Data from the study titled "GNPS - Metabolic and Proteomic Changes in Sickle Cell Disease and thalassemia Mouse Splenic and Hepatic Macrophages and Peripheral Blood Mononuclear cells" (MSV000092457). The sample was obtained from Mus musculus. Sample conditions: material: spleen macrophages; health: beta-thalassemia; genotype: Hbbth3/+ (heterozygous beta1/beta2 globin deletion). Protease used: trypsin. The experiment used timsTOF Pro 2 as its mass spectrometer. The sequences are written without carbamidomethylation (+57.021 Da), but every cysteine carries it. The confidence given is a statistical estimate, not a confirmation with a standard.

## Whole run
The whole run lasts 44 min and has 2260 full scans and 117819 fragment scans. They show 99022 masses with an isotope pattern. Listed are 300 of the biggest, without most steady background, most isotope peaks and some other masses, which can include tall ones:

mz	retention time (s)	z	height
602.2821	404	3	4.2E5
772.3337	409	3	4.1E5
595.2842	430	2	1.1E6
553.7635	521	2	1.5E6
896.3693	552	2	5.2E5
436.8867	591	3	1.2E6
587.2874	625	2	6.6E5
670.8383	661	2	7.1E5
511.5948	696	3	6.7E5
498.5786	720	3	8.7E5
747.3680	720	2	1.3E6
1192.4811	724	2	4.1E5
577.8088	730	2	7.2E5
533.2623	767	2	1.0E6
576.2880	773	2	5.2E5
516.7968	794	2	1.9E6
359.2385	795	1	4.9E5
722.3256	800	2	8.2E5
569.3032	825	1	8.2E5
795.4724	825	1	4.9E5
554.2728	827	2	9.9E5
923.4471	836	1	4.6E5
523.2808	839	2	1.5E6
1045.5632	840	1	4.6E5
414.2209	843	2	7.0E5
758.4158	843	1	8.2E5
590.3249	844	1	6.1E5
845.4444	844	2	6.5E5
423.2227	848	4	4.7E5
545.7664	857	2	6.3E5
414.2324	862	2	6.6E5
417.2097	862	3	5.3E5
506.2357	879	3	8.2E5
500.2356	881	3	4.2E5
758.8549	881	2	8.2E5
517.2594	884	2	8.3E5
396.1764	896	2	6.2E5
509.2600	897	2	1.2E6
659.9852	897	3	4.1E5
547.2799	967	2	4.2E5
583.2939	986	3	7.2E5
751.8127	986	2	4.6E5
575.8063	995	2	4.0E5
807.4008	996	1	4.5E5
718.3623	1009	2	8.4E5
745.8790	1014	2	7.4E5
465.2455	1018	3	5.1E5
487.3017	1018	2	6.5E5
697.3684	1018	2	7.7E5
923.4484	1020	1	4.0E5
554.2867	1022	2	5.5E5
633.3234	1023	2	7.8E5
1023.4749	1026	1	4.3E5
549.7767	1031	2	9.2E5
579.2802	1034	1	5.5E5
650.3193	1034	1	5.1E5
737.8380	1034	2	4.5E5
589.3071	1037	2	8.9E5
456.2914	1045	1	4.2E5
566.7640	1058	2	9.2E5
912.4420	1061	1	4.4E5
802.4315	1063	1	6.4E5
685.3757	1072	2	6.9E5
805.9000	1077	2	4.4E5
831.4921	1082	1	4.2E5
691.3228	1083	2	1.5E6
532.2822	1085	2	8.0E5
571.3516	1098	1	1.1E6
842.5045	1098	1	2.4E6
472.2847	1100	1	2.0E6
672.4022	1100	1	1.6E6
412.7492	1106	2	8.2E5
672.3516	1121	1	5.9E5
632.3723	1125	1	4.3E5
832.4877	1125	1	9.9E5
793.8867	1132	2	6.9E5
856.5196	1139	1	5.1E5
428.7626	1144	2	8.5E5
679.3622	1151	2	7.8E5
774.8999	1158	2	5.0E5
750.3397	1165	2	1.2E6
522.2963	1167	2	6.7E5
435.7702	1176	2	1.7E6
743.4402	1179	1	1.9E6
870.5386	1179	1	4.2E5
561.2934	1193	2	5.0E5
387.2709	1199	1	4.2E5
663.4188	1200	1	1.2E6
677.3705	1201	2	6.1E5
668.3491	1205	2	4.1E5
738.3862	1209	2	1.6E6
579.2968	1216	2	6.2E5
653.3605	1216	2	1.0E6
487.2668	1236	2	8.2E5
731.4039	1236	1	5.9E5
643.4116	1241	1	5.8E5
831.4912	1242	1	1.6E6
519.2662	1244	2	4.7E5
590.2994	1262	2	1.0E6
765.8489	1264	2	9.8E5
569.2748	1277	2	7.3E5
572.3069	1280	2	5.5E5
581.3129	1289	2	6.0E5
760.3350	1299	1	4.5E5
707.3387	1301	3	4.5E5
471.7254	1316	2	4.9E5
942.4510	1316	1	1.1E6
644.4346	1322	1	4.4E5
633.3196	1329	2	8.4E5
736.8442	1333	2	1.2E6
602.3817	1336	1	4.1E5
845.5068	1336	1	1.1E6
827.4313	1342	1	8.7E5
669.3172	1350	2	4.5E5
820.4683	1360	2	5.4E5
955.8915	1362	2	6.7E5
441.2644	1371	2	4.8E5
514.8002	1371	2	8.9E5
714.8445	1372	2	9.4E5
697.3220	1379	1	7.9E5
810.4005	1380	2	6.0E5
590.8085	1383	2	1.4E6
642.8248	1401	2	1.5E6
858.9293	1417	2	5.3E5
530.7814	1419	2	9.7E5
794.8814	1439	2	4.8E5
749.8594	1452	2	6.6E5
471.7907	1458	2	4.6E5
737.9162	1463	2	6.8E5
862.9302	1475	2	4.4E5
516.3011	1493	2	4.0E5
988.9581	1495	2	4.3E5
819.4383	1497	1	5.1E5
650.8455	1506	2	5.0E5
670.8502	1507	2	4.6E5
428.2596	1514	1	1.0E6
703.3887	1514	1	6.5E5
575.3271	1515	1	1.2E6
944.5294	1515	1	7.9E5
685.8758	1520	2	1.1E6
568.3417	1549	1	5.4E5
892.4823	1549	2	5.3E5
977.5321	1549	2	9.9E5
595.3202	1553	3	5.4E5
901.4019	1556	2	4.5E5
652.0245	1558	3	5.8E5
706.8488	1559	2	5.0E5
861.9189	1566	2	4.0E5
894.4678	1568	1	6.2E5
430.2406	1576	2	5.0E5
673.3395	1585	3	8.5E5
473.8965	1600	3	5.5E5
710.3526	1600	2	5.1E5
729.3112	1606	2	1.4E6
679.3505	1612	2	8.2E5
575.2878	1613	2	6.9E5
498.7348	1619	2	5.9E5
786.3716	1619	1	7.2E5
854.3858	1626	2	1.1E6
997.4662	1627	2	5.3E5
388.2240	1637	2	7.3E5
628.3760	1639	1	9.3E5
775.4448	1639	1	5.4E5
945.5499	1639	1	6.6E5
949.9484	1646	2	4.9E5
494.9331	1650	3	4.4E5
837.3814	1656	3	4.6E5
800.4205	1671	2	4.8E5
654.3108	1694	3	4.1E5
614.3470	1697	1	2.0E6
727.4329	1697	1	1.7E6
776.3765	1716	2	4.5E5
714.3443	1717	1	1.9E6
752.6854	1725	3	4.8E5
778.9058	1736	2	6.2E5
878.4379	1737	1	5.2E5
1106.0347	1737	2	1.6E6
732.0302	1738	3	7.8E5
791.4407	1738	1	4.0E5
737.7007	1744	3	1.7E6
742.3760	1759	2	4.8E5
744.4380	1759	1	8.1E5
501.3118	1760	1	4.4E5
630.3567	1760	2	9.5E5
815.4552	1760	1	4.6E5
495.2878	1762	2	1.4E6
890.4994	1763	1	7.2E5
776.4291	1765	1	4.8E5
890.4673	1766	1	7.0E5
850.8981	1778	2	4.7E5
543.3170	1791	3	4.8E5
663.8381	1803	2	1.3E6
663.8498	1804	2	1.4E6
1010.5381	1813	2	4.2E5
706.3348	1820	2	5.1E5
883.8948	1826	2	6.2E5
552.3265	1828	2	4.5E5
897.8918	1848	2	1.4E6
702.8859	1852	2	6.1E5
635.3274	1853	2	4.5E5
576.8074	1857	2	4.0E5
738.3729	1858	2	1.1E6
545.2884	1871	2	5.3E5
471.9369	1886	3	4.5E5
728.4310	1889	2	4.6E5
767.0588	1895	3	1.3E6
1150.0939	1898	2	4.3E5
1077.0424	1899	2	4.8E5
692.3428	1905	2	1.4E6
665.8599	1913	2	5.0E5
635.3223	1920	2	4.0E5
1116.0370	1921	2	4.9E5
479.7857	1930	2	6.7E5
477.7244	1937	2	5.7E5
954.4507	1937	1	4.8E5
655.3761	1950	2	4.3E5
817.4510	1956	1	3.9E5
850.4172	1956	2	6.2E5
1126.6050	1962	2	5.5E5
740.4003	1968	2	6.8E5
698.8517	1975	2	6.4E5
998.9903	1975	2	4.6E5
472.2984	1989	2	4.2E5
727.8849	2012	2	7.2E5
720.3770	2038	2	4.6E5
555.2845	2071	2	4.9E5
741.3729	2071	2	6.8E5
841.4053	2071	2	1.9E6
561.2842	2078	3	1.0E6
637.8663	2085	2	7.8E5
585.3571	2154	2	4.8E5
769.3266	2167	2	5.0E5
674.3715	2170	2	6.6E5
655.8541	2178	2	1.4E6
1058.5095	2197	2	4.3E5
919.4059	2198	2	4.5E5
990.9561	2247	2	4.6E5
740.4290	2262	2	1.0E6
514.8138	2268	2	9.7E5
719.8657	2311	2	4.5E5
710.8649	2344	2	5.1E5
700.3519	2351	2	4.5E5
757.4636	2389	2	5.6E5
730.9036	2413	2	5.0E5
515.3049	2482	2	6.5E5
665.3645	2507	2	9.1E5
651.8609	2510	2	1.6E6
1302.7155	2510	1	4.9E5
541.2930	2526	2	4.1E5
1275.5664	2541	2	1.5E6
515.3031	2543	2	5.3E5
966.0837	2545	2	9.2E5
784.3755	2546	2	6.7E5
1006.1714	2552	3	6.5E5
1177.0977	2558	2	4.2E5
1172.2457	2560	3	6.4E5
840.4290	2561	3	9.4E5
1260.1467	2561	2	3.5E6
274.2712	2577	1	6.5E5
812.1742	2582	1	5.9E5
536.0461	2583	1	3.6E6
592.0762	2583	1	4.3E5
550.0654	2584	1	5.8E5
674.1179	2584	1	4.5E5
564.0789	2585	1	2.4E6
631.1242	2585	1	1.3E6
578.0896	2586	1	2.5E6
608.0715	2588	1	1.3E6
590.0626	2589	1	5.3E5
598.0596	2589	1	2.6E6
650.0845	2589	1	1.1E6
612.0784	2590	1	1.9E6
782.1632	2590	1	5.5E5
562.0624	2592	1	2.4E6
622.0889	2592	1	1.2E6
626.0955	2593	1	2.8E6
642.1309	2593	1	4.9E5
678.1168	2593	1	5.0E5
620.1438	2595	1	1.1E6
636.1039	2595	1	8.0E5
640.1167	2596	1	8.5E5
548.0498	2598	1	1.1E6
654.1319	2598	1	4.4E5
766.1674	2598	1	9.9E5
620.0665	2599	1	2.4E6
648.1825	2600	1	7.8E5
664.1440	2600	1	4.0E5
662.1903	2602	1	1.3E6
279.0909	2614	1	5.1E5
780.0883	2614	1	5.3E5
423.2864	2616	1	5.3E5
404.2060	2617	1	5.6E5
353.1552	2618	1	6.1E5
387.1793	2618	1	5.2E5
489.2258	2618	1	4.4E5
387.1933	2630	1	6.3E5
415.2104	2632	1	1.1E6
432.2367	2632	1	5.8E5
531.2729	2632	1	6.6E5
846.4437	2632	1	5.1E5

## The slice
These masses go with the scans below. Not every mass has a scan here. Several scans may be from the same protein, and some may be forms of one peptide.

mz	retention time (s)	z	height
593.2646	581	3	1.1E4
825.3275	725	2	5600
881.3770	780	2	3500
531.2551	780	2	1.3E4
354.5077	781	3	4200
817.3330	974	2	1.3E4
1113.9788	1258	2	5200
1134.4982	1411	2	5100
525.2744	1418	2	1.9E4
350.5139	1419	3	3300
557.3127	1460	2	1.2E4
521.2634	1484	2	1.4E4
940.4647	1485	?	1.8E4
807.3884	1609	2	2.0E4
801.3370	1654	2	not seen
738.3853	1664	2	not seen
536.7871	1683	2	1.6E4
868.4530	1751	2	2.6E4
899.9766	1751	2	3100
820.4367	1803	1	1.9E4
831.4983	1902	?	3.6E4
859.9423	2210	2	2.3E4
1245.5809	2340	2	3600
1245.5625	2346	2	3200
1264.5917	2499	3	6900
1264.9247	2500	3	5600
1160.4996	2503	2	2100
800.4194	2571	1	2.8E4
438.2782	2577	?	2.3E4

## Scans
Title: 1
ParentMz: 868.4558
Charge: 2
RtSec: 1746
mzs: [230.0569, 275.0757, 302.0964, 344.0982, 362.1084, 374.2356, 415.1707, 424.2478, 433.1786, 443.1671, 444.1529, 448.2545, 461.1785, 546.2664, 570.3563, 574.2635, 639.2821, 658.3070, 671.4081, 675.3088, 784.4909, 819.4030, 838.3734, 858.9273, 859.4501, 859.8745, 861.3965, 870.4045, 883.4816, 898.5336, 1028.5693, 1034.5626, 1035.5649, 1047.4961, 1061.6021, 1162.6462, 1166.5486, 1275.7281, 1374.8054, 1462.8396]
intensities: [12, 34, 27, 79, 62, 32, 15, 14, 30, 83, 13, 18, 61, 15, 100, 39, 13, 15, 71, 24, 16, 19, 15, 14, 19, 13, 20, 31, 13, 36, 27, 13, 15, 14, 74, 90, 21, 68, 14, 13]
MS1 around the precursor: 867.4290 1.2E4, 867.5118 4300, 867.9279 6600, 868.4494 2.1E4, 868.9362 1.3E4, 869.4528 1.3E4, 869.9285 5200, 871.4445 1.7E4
Ion assignments: y3 +VQK = 374.2356; y5 +PV = 570.3563; y6 +T = 671.4081; y7 +L = 784.4909; y8 +N = 898.5336; y9 +Y = 1061.6021; y10 +T = 1162.6462; y11 +L = 1275.7281; y12 +V = 1374.8054; b2 +CN = 275.0757; b3 +S = 362.1084; b4 +V = 461.1785; b5 +L = 574.2635; b6 +T = 675.3088; b7 +Y = 838.3734; b10 +NLT = 1166.5486; b3-H2O = 344.0982; b4-H2O = 443.1671; b4-NH3 = 444.1529; b9-H2O = 1047.4961; a5 = 546.2664; parent-H2O++ = 859.4501
Putative peptide: CNSVLTYNLTPVVQK
Probability: 99%

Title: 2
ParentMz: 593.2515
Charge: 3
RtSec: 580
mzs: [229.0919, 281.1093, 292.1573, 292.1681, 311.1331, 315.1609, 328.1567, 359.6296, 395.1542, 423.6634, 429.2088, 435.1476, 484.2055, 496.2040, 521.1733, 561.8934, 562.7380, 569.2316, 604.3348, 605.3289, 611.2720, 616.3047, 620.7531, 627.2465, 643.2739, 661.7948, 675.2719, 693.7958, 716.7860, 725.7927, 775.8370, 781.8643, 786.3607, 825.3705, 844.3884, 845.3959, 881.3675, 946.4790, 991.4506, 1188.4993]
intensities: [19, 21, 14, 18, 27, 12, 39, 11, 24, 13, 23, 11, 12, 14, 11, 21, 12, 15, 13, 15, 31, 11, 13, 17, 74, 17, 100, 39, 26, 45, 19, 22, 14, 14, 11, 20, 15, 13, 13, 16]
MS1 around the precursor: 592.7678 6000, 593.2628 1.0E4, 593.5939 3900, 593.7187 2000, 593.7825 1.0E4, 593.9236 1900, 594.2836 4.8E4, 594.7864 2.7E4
Ion assignments: y8++ = 569.2316; y10++ +PD = 675.2719; y11++ +T = 725.7927; b2 +NN = 229.0919; b3 +V = 328.1567; b4 +T = 429.2088; y6-H2O = 825.3705; y10-CH4SO++ = 643.2739; y11-CH4SO++ = 693.7958; y11-H2O++ = 716.7860; b3-NH3 = 311.1331
Putative peptide: NNVTPDMM(diox)EEM(ox)YKK
Probability: 20%
Also possible: NNVTPDM(diox)MEEM(ox)YKK (15%); anything else (65%)
Positional isomers that this scan does not fully resolve.

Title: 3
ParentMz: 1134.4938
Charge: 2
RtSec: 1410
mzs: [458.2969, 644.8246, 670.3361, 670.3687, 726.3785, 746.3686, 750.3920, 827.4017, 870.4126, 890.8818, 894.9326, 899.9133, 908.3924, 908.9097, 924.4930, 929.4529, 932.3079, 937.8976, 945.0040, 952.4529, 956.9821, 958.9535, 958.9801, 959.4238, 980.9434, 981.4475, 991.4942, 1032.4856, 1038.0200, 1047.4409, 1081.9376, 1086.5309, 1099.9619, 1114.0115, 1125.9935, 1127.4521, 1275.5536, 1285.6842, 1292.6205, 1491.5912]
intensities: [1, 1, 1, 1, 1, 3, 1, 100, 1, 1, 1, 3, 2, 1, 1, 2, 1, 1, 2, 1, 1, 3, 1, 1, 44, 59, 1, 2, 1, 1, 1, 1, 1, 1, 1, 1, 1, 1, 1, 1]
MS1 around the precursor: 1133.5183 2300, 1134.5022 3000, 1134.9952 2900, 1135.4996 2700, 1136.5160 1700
Ion assignments: -
Putative peptide: unassigned

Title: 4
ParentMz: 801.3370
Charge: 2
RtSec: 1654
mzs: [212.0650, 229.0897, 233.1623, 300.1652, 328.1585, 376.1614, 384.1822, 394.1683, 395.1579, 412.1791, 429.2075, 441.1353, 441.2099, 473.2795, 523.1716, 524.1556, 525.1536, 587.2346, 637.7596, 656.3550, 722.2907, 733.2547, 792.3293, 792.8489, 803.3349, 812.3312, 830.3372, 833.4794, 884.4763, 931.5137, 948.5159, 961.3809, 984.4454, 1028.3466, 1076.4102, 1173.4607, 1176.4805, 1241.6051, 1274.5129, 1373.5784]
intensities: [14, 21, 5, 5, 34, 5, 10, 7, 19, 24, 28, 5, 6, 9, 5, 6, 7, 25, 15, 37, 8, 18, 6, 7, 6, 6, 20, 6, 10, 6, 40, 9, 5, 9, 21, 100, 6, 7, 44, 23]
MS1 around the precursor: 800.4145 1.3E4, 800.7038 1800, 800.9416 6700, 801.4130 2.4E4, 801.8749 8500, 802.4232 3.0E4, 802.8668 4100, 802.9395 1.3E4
Ion assignments: y3 +MYK = 441.2099; y6 +MEE = 830.3372; y7 +M = 961.3809; y8 +D = 1076.4102; y9 +P = 1173.4607; y9++ = 587.2346; y10 +T = 1274.5129; y10++ = 637.7596; y11 +V = 1373.5784; b2 +NN = 229.0897; b3 +V = 328.1585; b4 +T = 429.2075; y6-H2O = 812.3312; b2-NH3 = 212.0650; b4-NH3 = 412.1791; a3 = 300.1652; parent-H2O++ = 792.3293; internal PDMMEE = 733.2547
Putative peptide: NNVTPDMMEEMYK
Probability: 99%

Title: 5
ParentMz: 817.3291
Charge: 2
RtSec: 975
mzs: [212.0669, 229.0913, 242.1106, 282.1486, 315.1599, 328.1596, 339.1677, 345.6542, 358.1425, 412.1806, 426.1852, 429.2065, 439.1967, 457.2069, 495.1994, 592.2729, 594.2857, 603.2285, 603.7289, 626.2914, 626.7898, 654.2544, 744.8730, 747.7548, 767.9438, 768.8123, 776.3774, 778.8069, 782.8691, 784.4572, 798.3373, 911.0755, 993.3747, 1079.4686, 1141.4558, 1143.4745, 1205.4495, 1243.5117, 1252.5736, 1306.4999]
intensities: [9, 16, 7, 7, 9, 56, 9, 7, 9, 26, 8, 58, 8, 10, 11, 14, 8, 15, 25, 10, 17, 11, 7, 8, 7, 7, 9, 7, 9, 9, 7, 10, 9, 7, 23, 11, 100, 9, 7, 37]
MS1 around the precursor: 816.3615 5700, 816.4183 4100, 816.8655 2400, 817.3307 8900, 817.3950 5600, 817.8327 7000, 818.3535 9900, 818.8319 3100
Ion assignments: y3 +M(ox)YK = 457.2069; y7 = 993.3747; y9 +PD = 1205.4495; y9++ = 603.2285; y10 +T = 1306.4999; b2 +NN = 229.0913; b3 +V = 328.1596; b4 +T = 429.2065; y3-H2O = 439.1967; y9-CH4SO = 1141.4558; b2-NH3 = 212.0669; b4-NH3 = 412.1806
Putative peptide: NNVTPDMM(ox)EEM(ox)YK
Probability: 50%
Also possible: NNVTPDM(ox)MEEM(ox)YK (40%); anything else (10%)
Positional isomers that this scan does not fully resolve.

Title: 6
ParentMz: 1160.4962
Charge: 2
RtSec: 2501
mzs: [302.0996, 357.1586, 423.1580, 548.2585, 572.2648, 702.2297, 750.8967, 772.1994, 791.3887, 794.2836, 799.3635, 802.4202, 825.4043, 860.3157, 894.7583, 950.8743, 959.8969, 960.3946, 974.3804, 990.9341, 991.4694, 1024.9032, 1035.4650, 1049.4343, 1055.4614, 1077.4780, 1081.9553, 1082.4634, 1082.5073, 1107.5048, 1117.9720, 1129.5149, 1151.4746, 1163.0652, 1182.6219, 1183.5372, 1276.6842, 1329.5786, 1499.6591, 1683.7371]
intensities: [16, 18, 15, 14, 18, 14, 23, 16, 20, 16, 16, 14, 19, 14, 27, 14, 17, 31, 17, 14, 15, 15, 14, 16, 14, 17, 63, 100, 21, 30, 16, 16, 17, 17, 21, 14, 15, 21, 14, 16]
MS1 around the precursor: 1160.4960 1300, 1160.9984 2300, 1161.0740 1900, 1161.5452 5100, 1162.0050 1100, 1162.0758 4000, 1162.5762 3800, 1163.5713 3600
Ion assignments: y12 = 1329.5786; y16-NH3++ = 950.8743; b8-NH3 = 974.3804; parent-H2O++ = 1151.4746
Putative peptide: SAPFWCNQGAACFFEGIDDK
Probability: 60%
Also possible: anything else (40%)

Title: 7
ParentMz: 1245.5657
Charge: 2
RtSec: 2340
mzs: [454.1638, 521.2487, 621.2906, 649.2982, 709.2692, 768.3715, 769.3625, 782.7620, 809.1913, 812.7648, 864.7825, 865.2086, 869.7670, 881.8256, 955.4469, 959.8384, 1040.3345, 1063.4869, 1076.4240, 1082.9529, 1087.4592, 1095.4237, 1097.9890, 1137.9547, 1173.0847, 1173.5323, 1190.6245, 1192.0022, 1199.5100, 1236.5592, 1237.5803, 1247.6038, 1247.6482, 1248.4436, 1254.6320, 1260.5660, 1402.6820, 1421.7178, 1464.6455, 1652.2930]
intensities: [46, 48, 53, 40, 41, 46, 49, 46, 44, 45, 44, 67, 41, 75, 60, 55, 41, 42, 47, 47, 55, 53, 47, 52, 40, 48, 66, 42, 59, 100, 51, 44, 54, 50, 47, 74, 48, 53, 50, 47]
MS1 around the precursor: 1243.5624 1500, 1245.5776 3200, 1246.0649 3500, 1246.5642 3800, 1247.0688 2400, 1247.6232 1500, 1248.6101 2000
Ion assignments: y9 = 1173.5323; y10 +S = 1260.5660; b9 = 768.3715; b7-H2O = 521.2487; b8-H2O = 649.2982; parent-H2O++ = 1236.5592
Putative peptide: AGPGQGAQTWFESYDCSNFVLR
Probability: 60%
Also possible: anything else (40%)

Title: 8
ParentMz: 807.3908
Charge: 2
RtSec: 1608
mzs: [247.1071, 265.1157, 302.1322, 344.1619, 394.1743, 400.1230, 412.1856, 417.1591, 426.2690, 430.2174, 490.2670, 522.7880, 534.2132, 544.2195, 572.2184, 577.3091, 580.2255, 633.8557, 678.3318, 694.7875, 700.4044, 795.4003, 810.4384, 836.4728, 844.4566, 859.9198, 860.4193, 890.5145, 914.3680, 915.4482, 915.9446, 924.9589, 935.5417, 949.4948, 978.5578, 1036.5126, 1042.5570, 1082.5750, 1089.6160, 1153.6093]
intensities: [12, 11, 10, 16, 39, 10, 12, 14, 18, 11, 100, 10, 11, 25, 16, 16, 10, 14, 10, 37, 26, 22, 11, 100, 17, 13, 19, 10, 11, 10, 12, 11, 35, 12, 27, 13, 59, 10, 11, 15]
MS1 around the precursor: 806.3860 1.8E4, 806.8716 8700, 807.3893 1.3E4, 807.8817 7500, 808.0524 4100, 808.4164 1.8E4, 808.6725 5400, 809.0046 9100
Ion assignments: y4 = 490.2670; y6 +PI = 700.4044; y8 +GS = 844.4566; y10 +PT = 1042.5570; b2 +YT = 265.1157; b3 +F = 412.1856; b4 +C = 572.2184; b8 = 914.3680; y4-CH4SO = 426.2690; y10-CH4SO = 978.5578; b2-H2O = 247.1071; b3-H2O = 394.1743; a4 = 544.2195; internal PVM(ox) = 344.1619
Putative peptide: YTFCPTGSPIPVM(ox)K
Probability: 90%

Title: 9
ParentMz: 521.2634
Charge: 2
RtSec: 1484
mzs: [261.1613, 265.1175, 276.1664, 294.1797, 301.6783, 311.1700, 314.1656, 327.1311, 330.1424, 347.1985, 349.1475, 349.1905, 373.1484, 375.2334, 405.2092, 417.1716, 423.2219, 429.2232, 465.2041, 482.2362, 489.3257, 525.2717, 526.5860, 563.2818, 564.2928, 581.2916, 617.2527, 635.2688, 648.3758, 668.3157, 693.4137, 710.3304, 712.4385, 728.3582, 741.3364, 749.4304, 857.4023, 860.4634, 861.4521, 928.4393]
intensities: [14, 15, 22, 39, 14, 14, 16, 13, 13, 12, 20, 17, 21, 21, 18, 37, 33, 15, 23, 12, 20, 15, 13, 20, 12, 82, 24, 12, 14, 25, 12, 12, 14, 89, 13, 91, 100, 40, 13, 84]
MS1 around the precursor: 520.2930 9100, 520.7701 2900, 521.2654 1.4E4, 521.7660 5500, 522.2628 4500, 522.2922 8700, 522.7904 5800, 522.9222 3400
Ion assignments: y2 +FK = 294.1797; y3 +E = 423.2219; y5 +GT = 581.2916; y6 +F = 728.3582; y7 +E = 857.4023; y8 +A = 928.4393; b3 +LAE = 314.1656; y3-H2O = 405.2092; y5-H2O = 563.2818
Putative peptide: LAEFGTEFK
Probability: 99%

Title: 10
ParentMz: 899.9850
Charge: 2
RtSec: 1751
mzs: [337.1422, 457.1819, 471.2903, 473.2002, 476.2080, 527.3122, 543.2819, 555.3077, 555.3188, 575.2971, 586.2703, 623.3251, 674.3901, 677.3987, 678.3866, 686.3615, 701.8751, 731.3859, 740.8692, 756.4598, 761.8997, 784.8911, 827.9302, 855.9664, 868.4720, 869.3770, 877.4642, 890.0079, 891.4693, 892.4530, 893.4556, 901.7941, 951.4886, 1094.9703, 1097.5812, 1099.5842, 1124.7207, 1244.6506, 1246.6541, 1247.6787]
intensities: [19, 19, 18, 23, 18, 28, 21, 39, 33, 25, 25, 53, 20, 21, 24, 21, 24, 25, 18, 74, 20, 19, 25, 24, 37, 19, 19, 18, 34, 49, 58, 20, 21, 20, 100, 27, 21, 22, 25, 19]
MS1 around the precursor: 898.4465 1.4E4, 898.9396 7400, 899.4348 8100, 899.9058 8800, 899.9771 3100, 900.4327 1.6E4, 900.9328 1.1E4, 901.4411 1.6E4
Ion assignments: y7 = 756.4598; y10 +PED = 1097.5812; y11 +F = 1244.6506; b5 = 555.3188; y14-H2O++ = 784.8911; parent-NH3++ = 891.4693
Putative peptide: LVDNIFPEDPKDGLVK
Probability: 60%
Also possible: anything else (40%)

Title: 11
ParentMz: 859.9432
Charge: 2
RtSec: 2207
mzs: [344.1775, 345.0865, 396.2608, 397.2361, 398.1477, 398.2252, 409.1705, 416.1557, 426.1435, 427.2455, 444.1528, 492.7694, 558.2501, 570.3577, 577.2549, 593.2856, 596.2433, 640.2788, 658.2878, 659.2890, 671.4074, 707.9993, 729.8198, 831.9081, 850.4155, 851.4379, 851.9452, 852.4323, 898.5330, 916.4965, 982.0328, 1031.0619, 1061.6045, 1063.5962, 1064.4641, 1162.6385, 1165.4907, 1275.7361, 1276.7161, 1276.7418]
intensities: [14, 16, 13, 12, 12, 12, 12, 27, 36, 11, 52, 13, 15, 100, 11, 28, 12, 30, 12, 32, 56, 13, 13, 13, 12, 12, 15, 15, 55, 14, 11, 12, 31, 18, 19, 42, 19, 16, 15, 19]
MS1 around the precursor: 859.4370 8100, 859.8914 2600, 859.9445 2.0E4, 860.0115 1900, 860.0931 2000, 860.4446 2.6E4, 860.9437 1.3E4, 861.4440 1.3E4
Relative to scan 1, this peptide measures about 17.03 Da lighter. Recurring here: that scan's y5, y6, y8, y9, y10 and y11. Moved by the same mass: scan 1's b3 to 345.0865, b4 to 444.1528, b6 to 658.2878.
Ion assignments: y5 = 570.3577; y6 +T = 671.4074; y8 +NL = 898.5330; y9 +Y = 1061.6045; y10 +T = 1162.6385; y11 +L = 1275.7361; b3 +CN(-nh3)S = 345.0865; b4 +V = 444.1528; b6 +LT = 658.2878; b4-H2O = 426.1435; b6-H2O = 640.2788; a4 = 416.1557; parent-NH3++ = 851.4379; parent-NH3++ isotope = 851.9452; y11 isotope = 1276.7418
Putative peptide: CN(-nh3)SVLTYNLTPVVQK
Probability: 70%
Also possible: anything else (30%)

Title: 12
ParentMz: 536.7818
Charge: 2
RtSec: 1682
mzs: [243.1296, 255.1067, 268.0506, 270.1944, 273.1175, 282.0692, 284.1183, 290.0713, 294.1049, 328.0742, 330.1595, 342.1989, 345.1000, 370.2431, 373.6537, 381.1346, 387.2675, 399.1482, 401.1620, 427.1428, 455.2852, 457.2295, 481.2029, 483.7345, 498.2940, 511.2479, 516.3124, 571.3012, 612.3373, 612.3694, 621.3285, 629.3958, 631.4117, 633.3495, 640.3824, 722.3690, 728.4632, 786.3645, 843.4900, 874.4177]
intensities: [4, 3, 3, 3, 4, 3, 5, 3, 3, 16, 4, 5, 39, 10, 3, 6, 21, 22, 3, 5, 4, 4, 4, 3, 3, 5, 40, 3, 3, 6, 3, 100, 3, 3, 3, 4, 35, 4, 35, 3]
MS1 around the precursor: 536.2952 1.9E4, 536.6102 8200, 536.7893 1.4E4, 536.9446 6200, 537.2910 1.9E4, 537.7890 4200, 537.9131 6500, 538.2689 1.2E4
Ion assignments: y3 +VLR = 387.2675; y4 +E = 516.3124; y5 +I = 629.3958; y6 +V = 728.4632; y7 +D = 843.4900; b3 +DND = 345.1000; y3-NH3 = 370.2431; y5-NH3 = 612.3694; b3-NH3 = 328.0742; b4-NH3 = 427.1428; internal VIE = 342.1989; internal IEVL = 455.2852; internal DVIE = 457.2295
Putative peptide: DNDVIEVLR
Probability: 99%

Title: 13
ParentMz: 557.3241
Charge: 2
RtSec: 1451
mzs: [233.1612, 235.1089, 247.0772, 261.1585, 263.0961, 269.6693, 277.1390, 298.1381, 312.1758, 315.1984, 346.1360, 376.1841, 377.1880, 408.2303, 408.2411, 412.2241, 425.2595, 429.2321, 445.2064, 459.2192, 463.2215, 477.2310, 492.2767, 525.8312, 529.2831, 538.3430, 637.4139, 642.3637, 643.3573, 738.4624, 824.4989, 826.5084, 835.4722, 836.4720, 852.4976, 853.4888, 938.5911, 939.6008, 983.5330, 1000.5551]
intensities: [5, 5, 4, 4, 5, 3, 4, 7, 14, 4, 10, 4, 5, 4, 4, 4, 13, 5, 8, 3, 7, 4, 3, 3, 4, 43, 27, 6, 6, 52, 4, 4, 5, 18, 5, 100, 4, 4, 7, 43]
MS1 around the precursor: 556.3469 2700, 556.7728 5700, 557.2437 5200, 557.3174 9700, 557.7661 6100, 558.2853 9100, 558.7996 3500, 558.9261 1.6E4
Ion assignments: y2 +HR = 312.1758; y3 +I = 425.2595; y4 +I = 538.3430; y5 +V = 637.4139; y6 +T = 738.4624; y7 +D = 853.4888; y8 +F = 1000.5551; b2 +IF = 261.1585; b3 +D = 376.1841; b4 +T = 477.2310; y3-NH3 = 408.2303; y7-H2O = 835.4722; y8-NH3 = 983.5330; b4-H2O = 459.2192; a2 = 233.1612; internal DTVI = 429.2321
Putative peptide: IFDTVIIHR
Probability: 99%

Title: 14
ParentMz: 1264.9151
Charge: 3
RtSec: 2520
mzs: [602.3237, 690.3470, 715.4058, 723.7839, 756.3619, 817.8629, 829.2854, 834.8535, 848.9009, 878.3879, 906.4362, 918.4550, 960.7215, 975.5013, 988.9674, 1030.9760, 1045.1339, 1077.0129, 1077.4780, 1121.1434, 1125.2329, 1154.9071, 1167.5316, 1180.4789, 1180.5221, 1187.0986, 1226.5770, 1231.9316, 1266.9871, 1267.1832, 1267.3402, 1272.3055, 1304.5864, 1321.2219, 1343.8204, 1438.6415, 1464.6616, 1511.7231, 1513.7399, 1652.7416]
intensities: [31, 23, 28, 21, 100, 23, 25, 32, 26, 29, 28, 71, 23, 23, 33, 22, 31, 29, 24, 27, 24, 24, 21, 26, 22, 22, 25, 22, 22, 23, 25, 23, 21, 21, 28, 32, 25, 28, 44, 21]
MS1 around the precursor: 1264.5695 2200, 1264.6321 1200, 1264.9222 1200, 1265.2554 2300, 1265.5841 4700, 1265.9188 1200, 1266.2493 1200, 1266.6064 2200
Ion assignments: y6 = 602.3237; y7 +L = 715.4058; y14 = 1511.7231; y14++ = 756.3619; y16++ +GQ = 848.9009; b6 = 690.3470; b8 +EV = 918.4550; b15 = 1652.7416
Putative peptide: IYEGQVEVN(deam)GGEYNVESIDGQPGAFTCYLDAGLAR
Probability: 20%
Also possible: IYEGQVEVNGGEYN(deam)VESIDGQPGAFTCYLDAGLAR (15%); IYEGQVEVNGGEYNVESIDGQPGAFTCYLDAGLAR via the M+1 peak (10%); anything else (55%)

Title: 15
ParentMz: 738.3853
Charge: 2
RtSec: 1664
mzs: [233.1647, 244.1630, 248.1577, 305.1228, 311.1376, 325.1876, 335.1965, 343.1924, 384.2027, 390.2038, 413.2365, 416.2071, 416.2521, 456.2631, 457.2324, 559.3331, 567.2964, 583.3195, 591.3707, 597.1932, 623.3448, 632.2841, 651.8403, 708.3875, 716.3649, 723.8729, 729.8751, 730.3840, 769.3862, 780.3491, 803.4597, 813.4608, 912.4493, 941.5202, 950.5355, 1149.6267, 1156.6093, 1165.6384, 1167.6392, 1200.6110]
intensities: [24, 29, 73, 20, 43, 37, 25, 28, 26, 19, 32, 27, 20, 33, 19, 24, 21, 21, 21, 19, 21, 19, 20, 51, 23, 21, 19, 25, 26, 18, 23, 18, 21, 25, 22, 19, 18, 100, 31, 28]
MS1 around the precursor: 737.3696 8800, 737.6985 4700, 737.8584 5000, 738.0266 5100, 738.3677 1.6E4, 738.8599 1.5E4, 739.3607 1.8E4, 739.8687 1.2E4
Ion assignments: y2 +TK = 248.1577; y3 +S = 335.1965; y6 +PYL = 708.3875; y10 = 1165.6384; y10++ = 583.3195; b2 +FY = 311.1376; parent-NH3++ = 729.8751
Putative peptide: FYGPFRPYLSTK
Probability: 90%

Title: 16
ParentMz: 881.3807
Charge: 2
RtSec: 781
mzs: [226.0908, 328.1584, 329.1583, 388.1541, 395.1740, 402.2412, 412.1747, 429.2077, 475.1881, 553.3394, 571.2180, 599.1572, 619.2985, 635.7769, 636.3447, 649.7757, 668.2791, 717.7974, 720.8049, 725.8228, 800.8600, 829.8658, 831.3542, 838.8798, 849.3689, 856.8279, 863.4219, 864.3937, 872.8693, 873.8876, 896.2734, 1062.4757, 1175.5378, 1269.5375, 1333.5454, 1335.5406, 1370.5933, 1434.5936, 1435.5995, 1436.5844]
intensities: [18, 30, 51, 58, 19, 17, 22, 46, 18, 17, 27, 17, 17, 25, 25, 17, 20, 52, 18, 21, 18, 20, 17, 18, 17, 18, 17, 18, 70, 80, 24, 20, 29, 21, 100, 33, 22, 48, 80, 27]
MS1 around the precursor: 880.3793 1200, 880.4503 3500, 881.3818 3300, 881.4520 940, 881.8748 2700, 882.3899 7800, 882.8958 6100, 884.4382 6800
Ion assignments: y10 = 1333.5454; y11 +T = 1434.5936; y11++ = 717.7974; b3 +NNV = 328.1584; b4 +T = 429.2077; y10-CH4SO = 1269.5375; y11-CH4SO = 1370.5933; b4-NH3 = 412.1747; parent-NH3++ = 872.8693; y11 isotope = 1435.5995
Putative peptide: NNVTPDM(ox)MEEM(ox)YKK
Probability: 20%
Also possible: NNVTPDMM(ox)EEM(ox)YKK (20%); NNVTPDM(ox)M(ox)EEMYKK (15%); anything else (45%)
Positional isomers that this scan does not fully resolve.

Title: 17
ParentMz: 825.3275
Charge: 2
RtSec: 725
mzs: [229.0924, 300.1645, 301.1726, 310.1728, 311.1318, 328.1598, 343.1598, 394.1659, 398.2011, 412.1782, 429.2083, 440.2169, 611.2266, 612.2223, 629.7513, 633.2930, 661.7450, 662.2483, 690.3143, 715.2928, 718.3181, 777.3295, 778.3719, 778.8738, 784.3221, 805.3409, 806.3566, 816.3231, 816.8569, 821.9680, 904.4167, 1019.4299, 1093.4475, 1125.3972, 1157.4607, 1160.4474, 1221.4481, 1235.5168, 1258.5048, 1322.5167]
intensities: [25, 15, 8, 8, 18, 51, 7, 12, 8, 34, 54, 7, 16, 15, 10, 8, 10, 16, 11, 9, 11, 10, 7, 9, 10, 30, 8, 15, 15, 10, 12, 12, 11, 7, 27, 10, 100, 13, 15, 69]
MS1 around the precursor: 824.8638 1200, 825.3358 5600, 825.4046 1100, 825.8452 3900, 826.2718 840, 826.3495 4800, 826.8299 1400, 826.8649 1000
Ion assignments: y2 +YK = 310.1728; y9 = 1221.4481; y9++ = 611.2266; y10 +T = 1322.5167; y10++ = 661.7450; b2 +NN = 229.0924; b3 +V = 328.1598; b4 +T = 429.2083; y10-CH4SO++ = 629.7513; b3-NH3 = 311.1318; b4-NH3 = 412.1782; a3 = 300.1645; parent-H2O++ = 816.3231; y10++ isotope = 662.2483
Putative peptide: NNVTPDM(ox)M(diox)EEMYK
Probability: 20%
Also possible: NNVTPDMM(ox)EEM(diox)YK (10%); NNVTPDM(ox)MEEM(diox)YK (10%); anything else (60%)
Positional isomers that this scan does not fully resolve.

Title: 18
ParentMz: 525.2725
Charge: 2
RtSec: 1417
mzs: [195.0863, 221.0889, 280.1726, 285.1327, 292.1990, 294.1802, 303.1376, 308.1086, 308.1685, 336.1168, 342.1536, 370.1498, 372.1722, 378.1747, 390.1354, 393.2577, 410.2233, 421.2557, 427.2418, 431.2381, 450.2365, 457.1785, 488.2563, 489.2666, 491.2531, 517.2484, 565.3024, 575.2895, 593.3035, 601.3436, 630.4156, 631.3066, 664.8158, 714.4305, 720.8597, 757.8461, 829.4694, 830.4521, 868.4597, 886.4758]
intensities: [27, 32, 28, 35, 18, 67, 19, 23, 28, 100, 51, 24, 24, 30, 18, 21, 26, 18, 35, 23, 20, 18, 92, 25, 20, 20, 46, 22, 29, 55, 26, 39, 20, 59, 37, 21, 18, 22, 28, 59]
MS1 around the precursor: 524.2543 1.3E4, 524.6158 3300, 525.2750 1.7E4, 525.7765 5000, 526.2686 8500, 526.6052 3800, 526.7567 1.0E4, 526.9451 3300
Ion assignments: y2 +FK = 294.1802; y3 +H = 431.2381; y4 +G = 488.2563; y5 +L = 601.3436; y6 +L = 714.4305; y7 +D = 829.4694; y8 +G = 886.4758; b2 +YG = 221.0889; b3 +D = 336.1168; y8-H2O = 868.4597; internal GH = 195.0863; internal HF = 285.1327; internal LGH = 308.1685; internal GHF = 342.1536; internal LLGH = 421.2557
Putative peptide: YGDLLGHFK
Probability: 99%

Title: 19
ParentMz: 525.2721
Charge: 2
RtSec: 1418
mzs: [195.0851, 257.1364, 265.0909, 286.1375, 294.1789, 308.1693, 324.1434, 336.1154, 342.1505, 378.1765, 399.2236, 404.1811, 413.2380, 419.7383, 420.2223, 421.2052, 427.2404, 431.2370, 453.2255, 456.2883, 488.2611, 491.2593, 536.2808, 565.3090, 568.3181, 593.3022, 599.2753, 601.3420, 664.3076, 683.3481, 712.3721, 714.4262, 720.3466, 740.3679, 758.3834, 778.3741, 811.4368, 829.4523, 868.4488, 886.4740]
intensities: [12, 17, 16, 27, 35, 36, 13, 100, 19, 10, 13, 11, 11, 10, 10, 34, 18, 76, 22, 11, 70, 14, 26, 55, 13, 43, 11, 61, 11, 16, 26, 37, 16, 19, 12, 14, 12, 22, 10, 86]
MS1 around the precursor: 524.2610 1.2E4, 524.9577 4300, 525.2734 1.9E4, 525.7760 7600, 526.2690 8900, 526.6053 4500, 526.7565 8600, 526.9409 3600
The same precursor as scan 18 and at about the same time. Recurring here: that scan's b3, y2, y3, y4, y5, y6, y7 and y8.
Ion assignments: y2 +FK = 294.1789; y3 +H = 431.2370; y4 +G = 488.2611; y5 +L = 601.3420; y6 +L = 714.4262; y7 +D = 829.4523; y8 +G = 886.4740; b3 +YGD = 336.1154; y7-H2O = 811.4368; internal GH = 195.0851; internal GDL = 286.1375; internal LGH = 308.1693; internal GDLL = 399.2236
Putative peptide: YGDLLGHFK
Probability: 99%

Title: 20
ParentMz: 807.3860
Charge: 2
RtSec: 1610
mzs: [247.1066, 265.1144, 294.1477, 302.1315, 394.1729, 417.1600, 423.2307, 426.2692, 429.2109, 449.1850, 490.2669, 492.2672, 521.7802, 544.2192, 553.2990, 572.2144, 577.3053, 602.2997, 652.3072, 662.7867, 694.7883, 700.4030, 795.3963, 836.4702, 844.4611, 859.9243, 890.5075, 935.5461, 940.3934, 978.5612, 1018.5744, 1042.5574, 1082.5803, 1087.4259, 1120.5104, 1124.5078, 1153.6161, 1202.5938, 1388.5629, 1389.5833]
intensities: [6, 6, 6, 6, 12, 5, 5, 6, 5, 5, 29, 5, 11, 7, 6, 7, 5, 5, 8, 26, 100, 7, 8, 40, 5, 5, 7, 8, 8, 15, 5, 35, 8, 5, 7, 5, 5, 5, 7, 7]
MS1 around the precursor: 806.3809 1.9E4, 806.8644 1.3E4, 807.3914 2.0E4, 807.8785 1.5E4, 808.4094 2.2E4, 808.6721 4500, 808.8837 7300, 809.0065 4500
Same precursor as scan 8 and at about the same time. Shared peaks include scan 8's b2, b4, y4, y6, y8 and y10.
Ion assignments: y2 +M(ox)K = 294.1477; y4 +PV = 490.2669; y6 +PI = 700.4030; y8 +GS = 844.4611; y10 +PT = 1042.5574; y10++ = 521.7802; y11 +C = 1202.5938; b2 +YT = 265.1144; b4 +FC = 572.2144; b10 = 1124.5078; y4-CH4SO = 426.2692; y10-CH4SO = 978.5612; b2-H2O = 247.1066; b3-H2O = 394.1729; a4 = 544.2192; internal PTGSPI = 553.2990
Putative peptide: YTFCPTGSPIPVM(ox)K
Probability: 99%
Further peaks fit a co-eluting peptide: IIPGFM(ox)CQGGDFTR, 2+, precursor 807.87. Ions: y3 = 423.2307; y6 = 652.3072; y8 = 940.3934; y9 = 1087.4259; y12 = 1388.5629

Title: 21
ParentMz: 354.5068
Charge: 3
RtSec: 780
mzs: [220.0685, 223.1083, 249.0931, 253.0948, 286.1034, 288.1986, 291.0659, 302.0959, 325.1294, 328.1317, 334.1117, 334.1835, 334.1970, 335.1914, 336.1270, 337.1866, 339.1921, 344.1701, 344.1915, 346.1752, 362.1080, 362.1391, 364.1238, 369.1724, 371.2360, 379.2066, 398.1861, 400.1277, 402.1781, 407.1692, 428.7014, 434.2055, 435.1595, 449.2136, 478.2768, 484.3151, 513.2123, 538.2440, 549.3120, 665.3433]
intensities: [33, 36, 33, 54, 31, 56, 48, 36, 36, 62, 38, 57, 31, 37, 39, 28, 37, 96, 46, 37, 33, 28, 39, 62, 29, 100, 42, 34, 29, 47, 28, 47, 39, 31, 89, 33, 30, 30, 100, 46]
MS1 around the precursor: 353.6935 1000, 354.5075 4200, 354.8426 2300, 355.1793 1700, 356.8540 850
Ion assignments: y3 +GFR = 379.2066; y4 +V = 478.2768; y5 +A = 549.3120; b3 +LM(ox)H = 398.1861; b4 +D = 513.2123; b4-CH4SO = 449.2136; internal M(ox)HD = 400.1277
Putative peptide: LM(ox)HDAVGFR
Probability: 95%

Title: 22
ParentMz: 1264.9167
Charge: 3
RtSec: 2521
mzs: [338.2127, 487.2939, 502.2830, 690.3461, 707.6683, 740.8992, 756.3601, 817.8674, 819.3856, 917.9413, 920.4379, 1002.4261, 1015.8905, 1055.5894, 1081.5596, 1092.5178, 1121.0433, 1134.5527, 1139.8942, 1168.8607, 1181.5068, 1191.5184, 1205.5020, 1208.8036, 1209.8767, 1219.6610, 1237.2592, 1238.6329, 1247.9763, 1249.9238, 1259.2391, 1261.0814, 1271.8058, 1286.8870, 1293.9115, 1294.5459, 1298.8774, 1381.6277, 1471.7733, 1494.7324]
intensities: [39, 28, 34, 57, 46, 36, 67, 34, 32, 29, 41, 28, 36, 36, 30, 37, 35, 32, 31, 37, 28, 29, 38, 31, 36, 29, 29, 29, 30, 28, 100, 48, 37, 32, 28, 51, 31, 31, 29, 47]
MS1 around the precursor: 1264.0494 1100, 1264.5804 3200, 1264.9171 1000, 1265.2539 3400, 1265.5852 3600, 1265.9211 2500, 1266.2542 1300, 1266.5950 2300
Ion assignments: -
Putative peptide: no peptide assigned

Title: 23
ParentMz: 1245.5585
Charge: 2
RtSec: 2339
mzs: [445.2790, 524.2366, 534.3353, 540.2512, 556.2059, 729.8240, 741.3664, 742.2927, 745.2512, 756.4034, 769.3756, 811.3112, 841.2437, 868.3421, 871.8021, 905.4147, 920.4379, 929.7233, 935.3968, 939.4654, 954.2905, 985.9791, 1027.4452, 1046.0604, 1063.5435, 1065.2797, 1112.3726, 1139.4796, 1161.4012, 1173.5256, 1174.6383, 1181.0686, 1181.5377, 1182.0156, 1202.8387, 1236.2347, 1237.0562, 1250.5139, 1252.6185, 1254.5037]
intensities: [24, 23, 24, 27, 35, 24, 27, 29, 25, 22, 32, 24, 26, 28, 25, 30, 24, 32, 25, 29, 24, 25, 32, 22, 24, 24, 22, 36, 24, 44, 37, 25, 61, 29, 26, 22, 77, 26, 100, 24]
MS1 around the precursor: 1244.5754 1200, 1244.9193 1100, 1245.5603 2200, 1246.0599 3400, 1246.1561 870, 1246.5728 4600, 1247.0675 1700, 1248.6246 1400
Ion assignments: y4 = 534.3353; y9 = 1173.5256; y20++ = 1181.5377; parent-NH3++ = 1237.0562
Putative peptide: AGPGQGAQTWFESYDCSNFVLR
Probability: 60%
Also possible: anything else (40%)

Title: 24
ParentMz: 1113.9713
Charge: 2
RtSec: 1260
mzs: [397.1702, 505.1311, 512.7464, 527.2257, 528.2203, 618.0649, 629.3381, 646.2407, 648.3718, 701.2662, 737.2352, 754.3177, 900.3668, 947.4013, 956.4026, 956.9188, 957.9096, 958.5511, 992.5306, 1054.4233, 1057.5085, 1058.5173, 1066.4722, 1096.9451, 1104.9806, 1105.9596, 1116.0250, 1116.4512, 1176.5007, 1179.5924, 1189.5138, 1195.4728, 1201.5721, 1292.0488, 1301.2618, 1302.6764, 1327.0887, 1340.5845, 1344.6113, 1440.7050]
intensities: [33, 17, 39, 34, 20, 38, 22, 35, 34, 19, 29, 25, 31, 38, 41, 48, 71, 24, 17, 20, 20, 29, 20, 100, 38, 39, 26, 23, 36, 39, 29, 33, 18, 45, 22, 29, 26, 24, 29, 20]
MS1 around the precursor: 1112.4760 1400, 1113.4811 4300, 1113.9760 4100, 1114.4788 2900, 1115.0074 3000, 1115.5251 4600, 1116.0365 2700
Ion assignments: -
Putative peptide: no peptide assigned

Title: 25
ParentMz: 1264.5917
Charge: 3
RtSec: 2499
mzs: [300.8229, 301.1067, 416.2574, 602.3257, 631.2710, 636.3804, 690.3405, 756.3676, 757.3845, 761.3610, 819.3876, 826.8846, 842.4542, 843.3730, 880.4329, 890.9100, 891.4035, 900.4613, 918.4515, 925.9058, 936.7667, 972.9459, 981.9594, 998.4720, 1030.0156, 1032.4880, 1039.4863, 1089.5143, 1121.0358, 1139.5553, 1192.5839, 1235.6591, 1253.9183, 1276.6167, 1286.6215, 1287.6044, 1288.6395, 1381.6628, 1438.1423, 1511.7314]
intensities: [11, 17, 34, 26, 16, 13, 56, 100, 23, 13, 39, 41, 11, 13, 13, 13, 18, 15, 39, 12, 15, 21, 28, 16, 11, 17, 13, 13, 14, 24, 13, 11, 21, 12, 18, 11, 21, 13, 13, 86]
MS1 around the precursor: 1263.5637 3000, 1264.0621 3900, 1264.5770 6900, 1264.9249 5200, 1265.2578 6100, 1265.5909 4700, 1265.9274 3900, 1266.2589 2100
Ion assignments: y4 = 416.2574; y6 +DA = 602.3257; y10 = 1139.5553; y11 +F = 1286.6215; y14 +PGA = 1511.7314; y14++ = 756.3676; b6 = 690.3405; b7 +E = 819.3876; b8 +V = 918.4515; b9 +N = 1032.4880; b10 +G = 1089.5143; b8-H2O = 900.4613
Putative peptide: IYEGQVEVNGGEYNVESIDGQPGAFTCYLDAGLAR
Probability: 90%

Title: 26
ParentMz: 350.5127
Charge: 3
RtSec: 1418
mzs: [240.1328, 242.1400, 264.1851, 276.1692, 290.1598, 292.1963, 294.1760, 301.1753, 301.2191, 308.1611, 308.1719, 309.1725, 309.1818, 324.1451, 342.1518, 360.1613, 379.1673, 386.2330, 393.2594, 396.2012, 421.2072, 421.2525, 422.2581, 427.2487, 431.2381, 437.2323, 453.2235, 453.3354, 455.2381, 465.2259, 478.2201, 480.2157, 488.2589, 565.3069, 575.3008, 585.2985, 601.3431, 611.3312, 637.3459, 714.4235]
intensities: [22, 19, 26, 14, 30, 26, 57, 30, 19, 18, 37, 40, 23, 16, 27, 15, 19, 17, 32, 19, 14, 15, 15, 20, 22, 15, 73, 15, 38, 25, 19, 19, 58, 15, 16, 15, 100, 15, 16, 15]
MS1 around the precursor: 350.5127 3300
Same neutral mass as scan 19, at another charge and at about the same time. Recurring here: that scan's y2, y3, y4, y5 and y6.
Ion assignments: y2 +FK = 294.1760; y3 +H = 431.2381; y4 +G = 488.2589; y5 +L = 601.3431; y5++ = 301.1753; y6 +L = 714.4235; y2-H2O = 276.1692; internal LGH = 308.1719; internal GHF = 342.1518; internal LLGH = 421.2525; internal LGHF = 455.2381
Putative peptide: YGDLLGHFK
Probability: 90%

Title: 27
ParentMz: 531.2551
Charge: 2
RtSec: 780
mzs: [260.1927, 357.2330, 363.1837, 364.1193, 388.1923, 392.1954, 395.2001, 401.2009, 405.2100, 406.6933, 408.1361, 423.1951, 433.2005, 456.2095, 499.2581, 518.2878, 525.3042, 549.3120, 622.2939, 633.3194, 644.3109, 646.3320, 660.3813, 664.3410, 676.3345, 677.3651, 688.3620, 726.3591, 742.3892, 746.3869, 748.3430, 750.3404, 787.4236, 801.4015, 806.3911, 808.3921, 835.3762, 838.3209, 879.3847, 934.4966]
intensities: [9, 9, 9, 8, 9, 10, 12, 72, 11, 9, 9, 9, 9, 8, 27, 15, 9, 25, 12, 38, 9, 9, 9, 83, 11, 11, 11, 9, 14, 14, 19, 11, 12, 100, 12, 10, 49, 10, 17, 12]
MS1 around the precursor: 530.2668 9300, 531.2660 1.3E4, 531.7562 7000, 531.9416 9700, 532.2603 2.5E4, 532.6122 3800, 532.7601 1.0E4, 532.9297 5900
Ion assignments: y5 = 549.3120; y6 +D = 664.3410; y7 +H = 801.4015; y7++ = 401.2009; y6-H2O = 646.3320; y7-H2O++ = 392.1954
Putative peptide: LM(ox)HDAVGFR
Probability: 90%
Further peaks fit a co-eluting peptide: QVSDDLTER, 2+, precursor 531.76. Ions: y3 = 405.2100; y5 = 633.3194; y6 = 748.3430; y7 = 835.3762

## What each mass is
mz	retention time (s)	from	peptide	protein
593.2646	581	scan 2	NNVTPDMM(diox)EEM(ox)YKK (only a guess)	Rpl5, if the peptide is right
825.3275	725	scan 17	NNVTPDM(ox)M(diox)EEMYK (only a guess)	Rpl5, if the peptide is right
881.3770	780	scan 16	NNVTPDM(ox)MEEM(ox)YKK (only a guess)	Rpl5, if the peptide is right
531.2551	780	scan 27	LM(ox)HDAVGFR	Cln5
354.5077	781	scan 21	LM(ox)HDAVGFR	Cln5
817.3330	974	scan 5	NNVTPDMM(ox)EEM(ox)YK (site uncertain)	Rpl5
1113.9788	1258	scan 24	not assigned	-
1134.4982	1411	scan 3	not assigned	-
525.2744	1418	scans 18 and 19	YGDLLGHFK	Cln5
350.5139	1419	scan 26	YGDLLGHFK	Cln5
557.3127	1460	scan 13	IFDTVIIHR	Cln5
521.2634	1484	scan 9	LAEFGTEFK	Cln5
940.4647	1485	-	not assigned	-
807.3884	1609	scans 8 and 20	YTFCPTGSPIPVM(ox)K	Cln5
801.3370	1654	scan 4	NNVTPDMMEEMYK	Rpl5
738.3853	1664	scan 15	FYGPFRPYLSTK	Cln5
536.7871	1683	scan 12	DNDVIEVLR	Cln5
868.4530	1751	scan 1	CNSVLTYNLTPVVQK	Lamp2
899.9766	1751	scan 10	LVDNIFPEDPKDGLVK (uncertain)	Efr3a, if the peptide is right
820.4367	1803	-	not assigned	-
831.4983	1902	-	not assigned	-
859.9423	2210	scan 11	CN(-nh3)SVLTYNLTPVVQK (uncertain)	Lamp2, if the peptide is right
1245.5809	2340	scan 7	AGPGQGAQTWFESYDCSNFVLR (uncertain)	Cln5, if the peptide is right
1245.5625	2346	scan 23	AGPGQGAQTWFESYDCSNFVLR (uncertain)	Cln5, if the peptide is right
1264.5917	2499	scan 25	IYEGQVEVNGGEYNVESIDGQPGAFTCYLDAGLAR	Rpl5
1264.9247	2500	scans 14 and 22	IYEGQVEVN(deam)GGEYNVESIDGQPGAFTCYLDAGLAR (only a guess)	Rpl5, if the peptide is right
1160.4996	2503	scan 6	SAPFWCNQGAACFFEGIDDK (uncertain)	Cln5, if the peptide is right
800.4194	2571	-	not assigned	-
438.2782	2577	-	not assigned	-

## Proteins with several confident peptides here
- Scans 4, 5 and 25: 2 peptides of Large ribosomal subunit protein uL18 (Rpl5, P47962). These scans cover residues 118-152 and 229-241 of its 297 residues. Scans 2, 14, 16 and 17 may belong here too.
- Scans 8, 9, 12, 13, 15, 18, 19, 20, 21, 26 and 27: 7 peptides of Bis(monoacylglycero)phosphate synthase CLN5 (Cln5, Q3UMW8). These scans cover residues 57-79, 89-106, 225-233, 274-285 and 294-302 of its 341 residues. Scans 6, 7 and 23 may belong here too.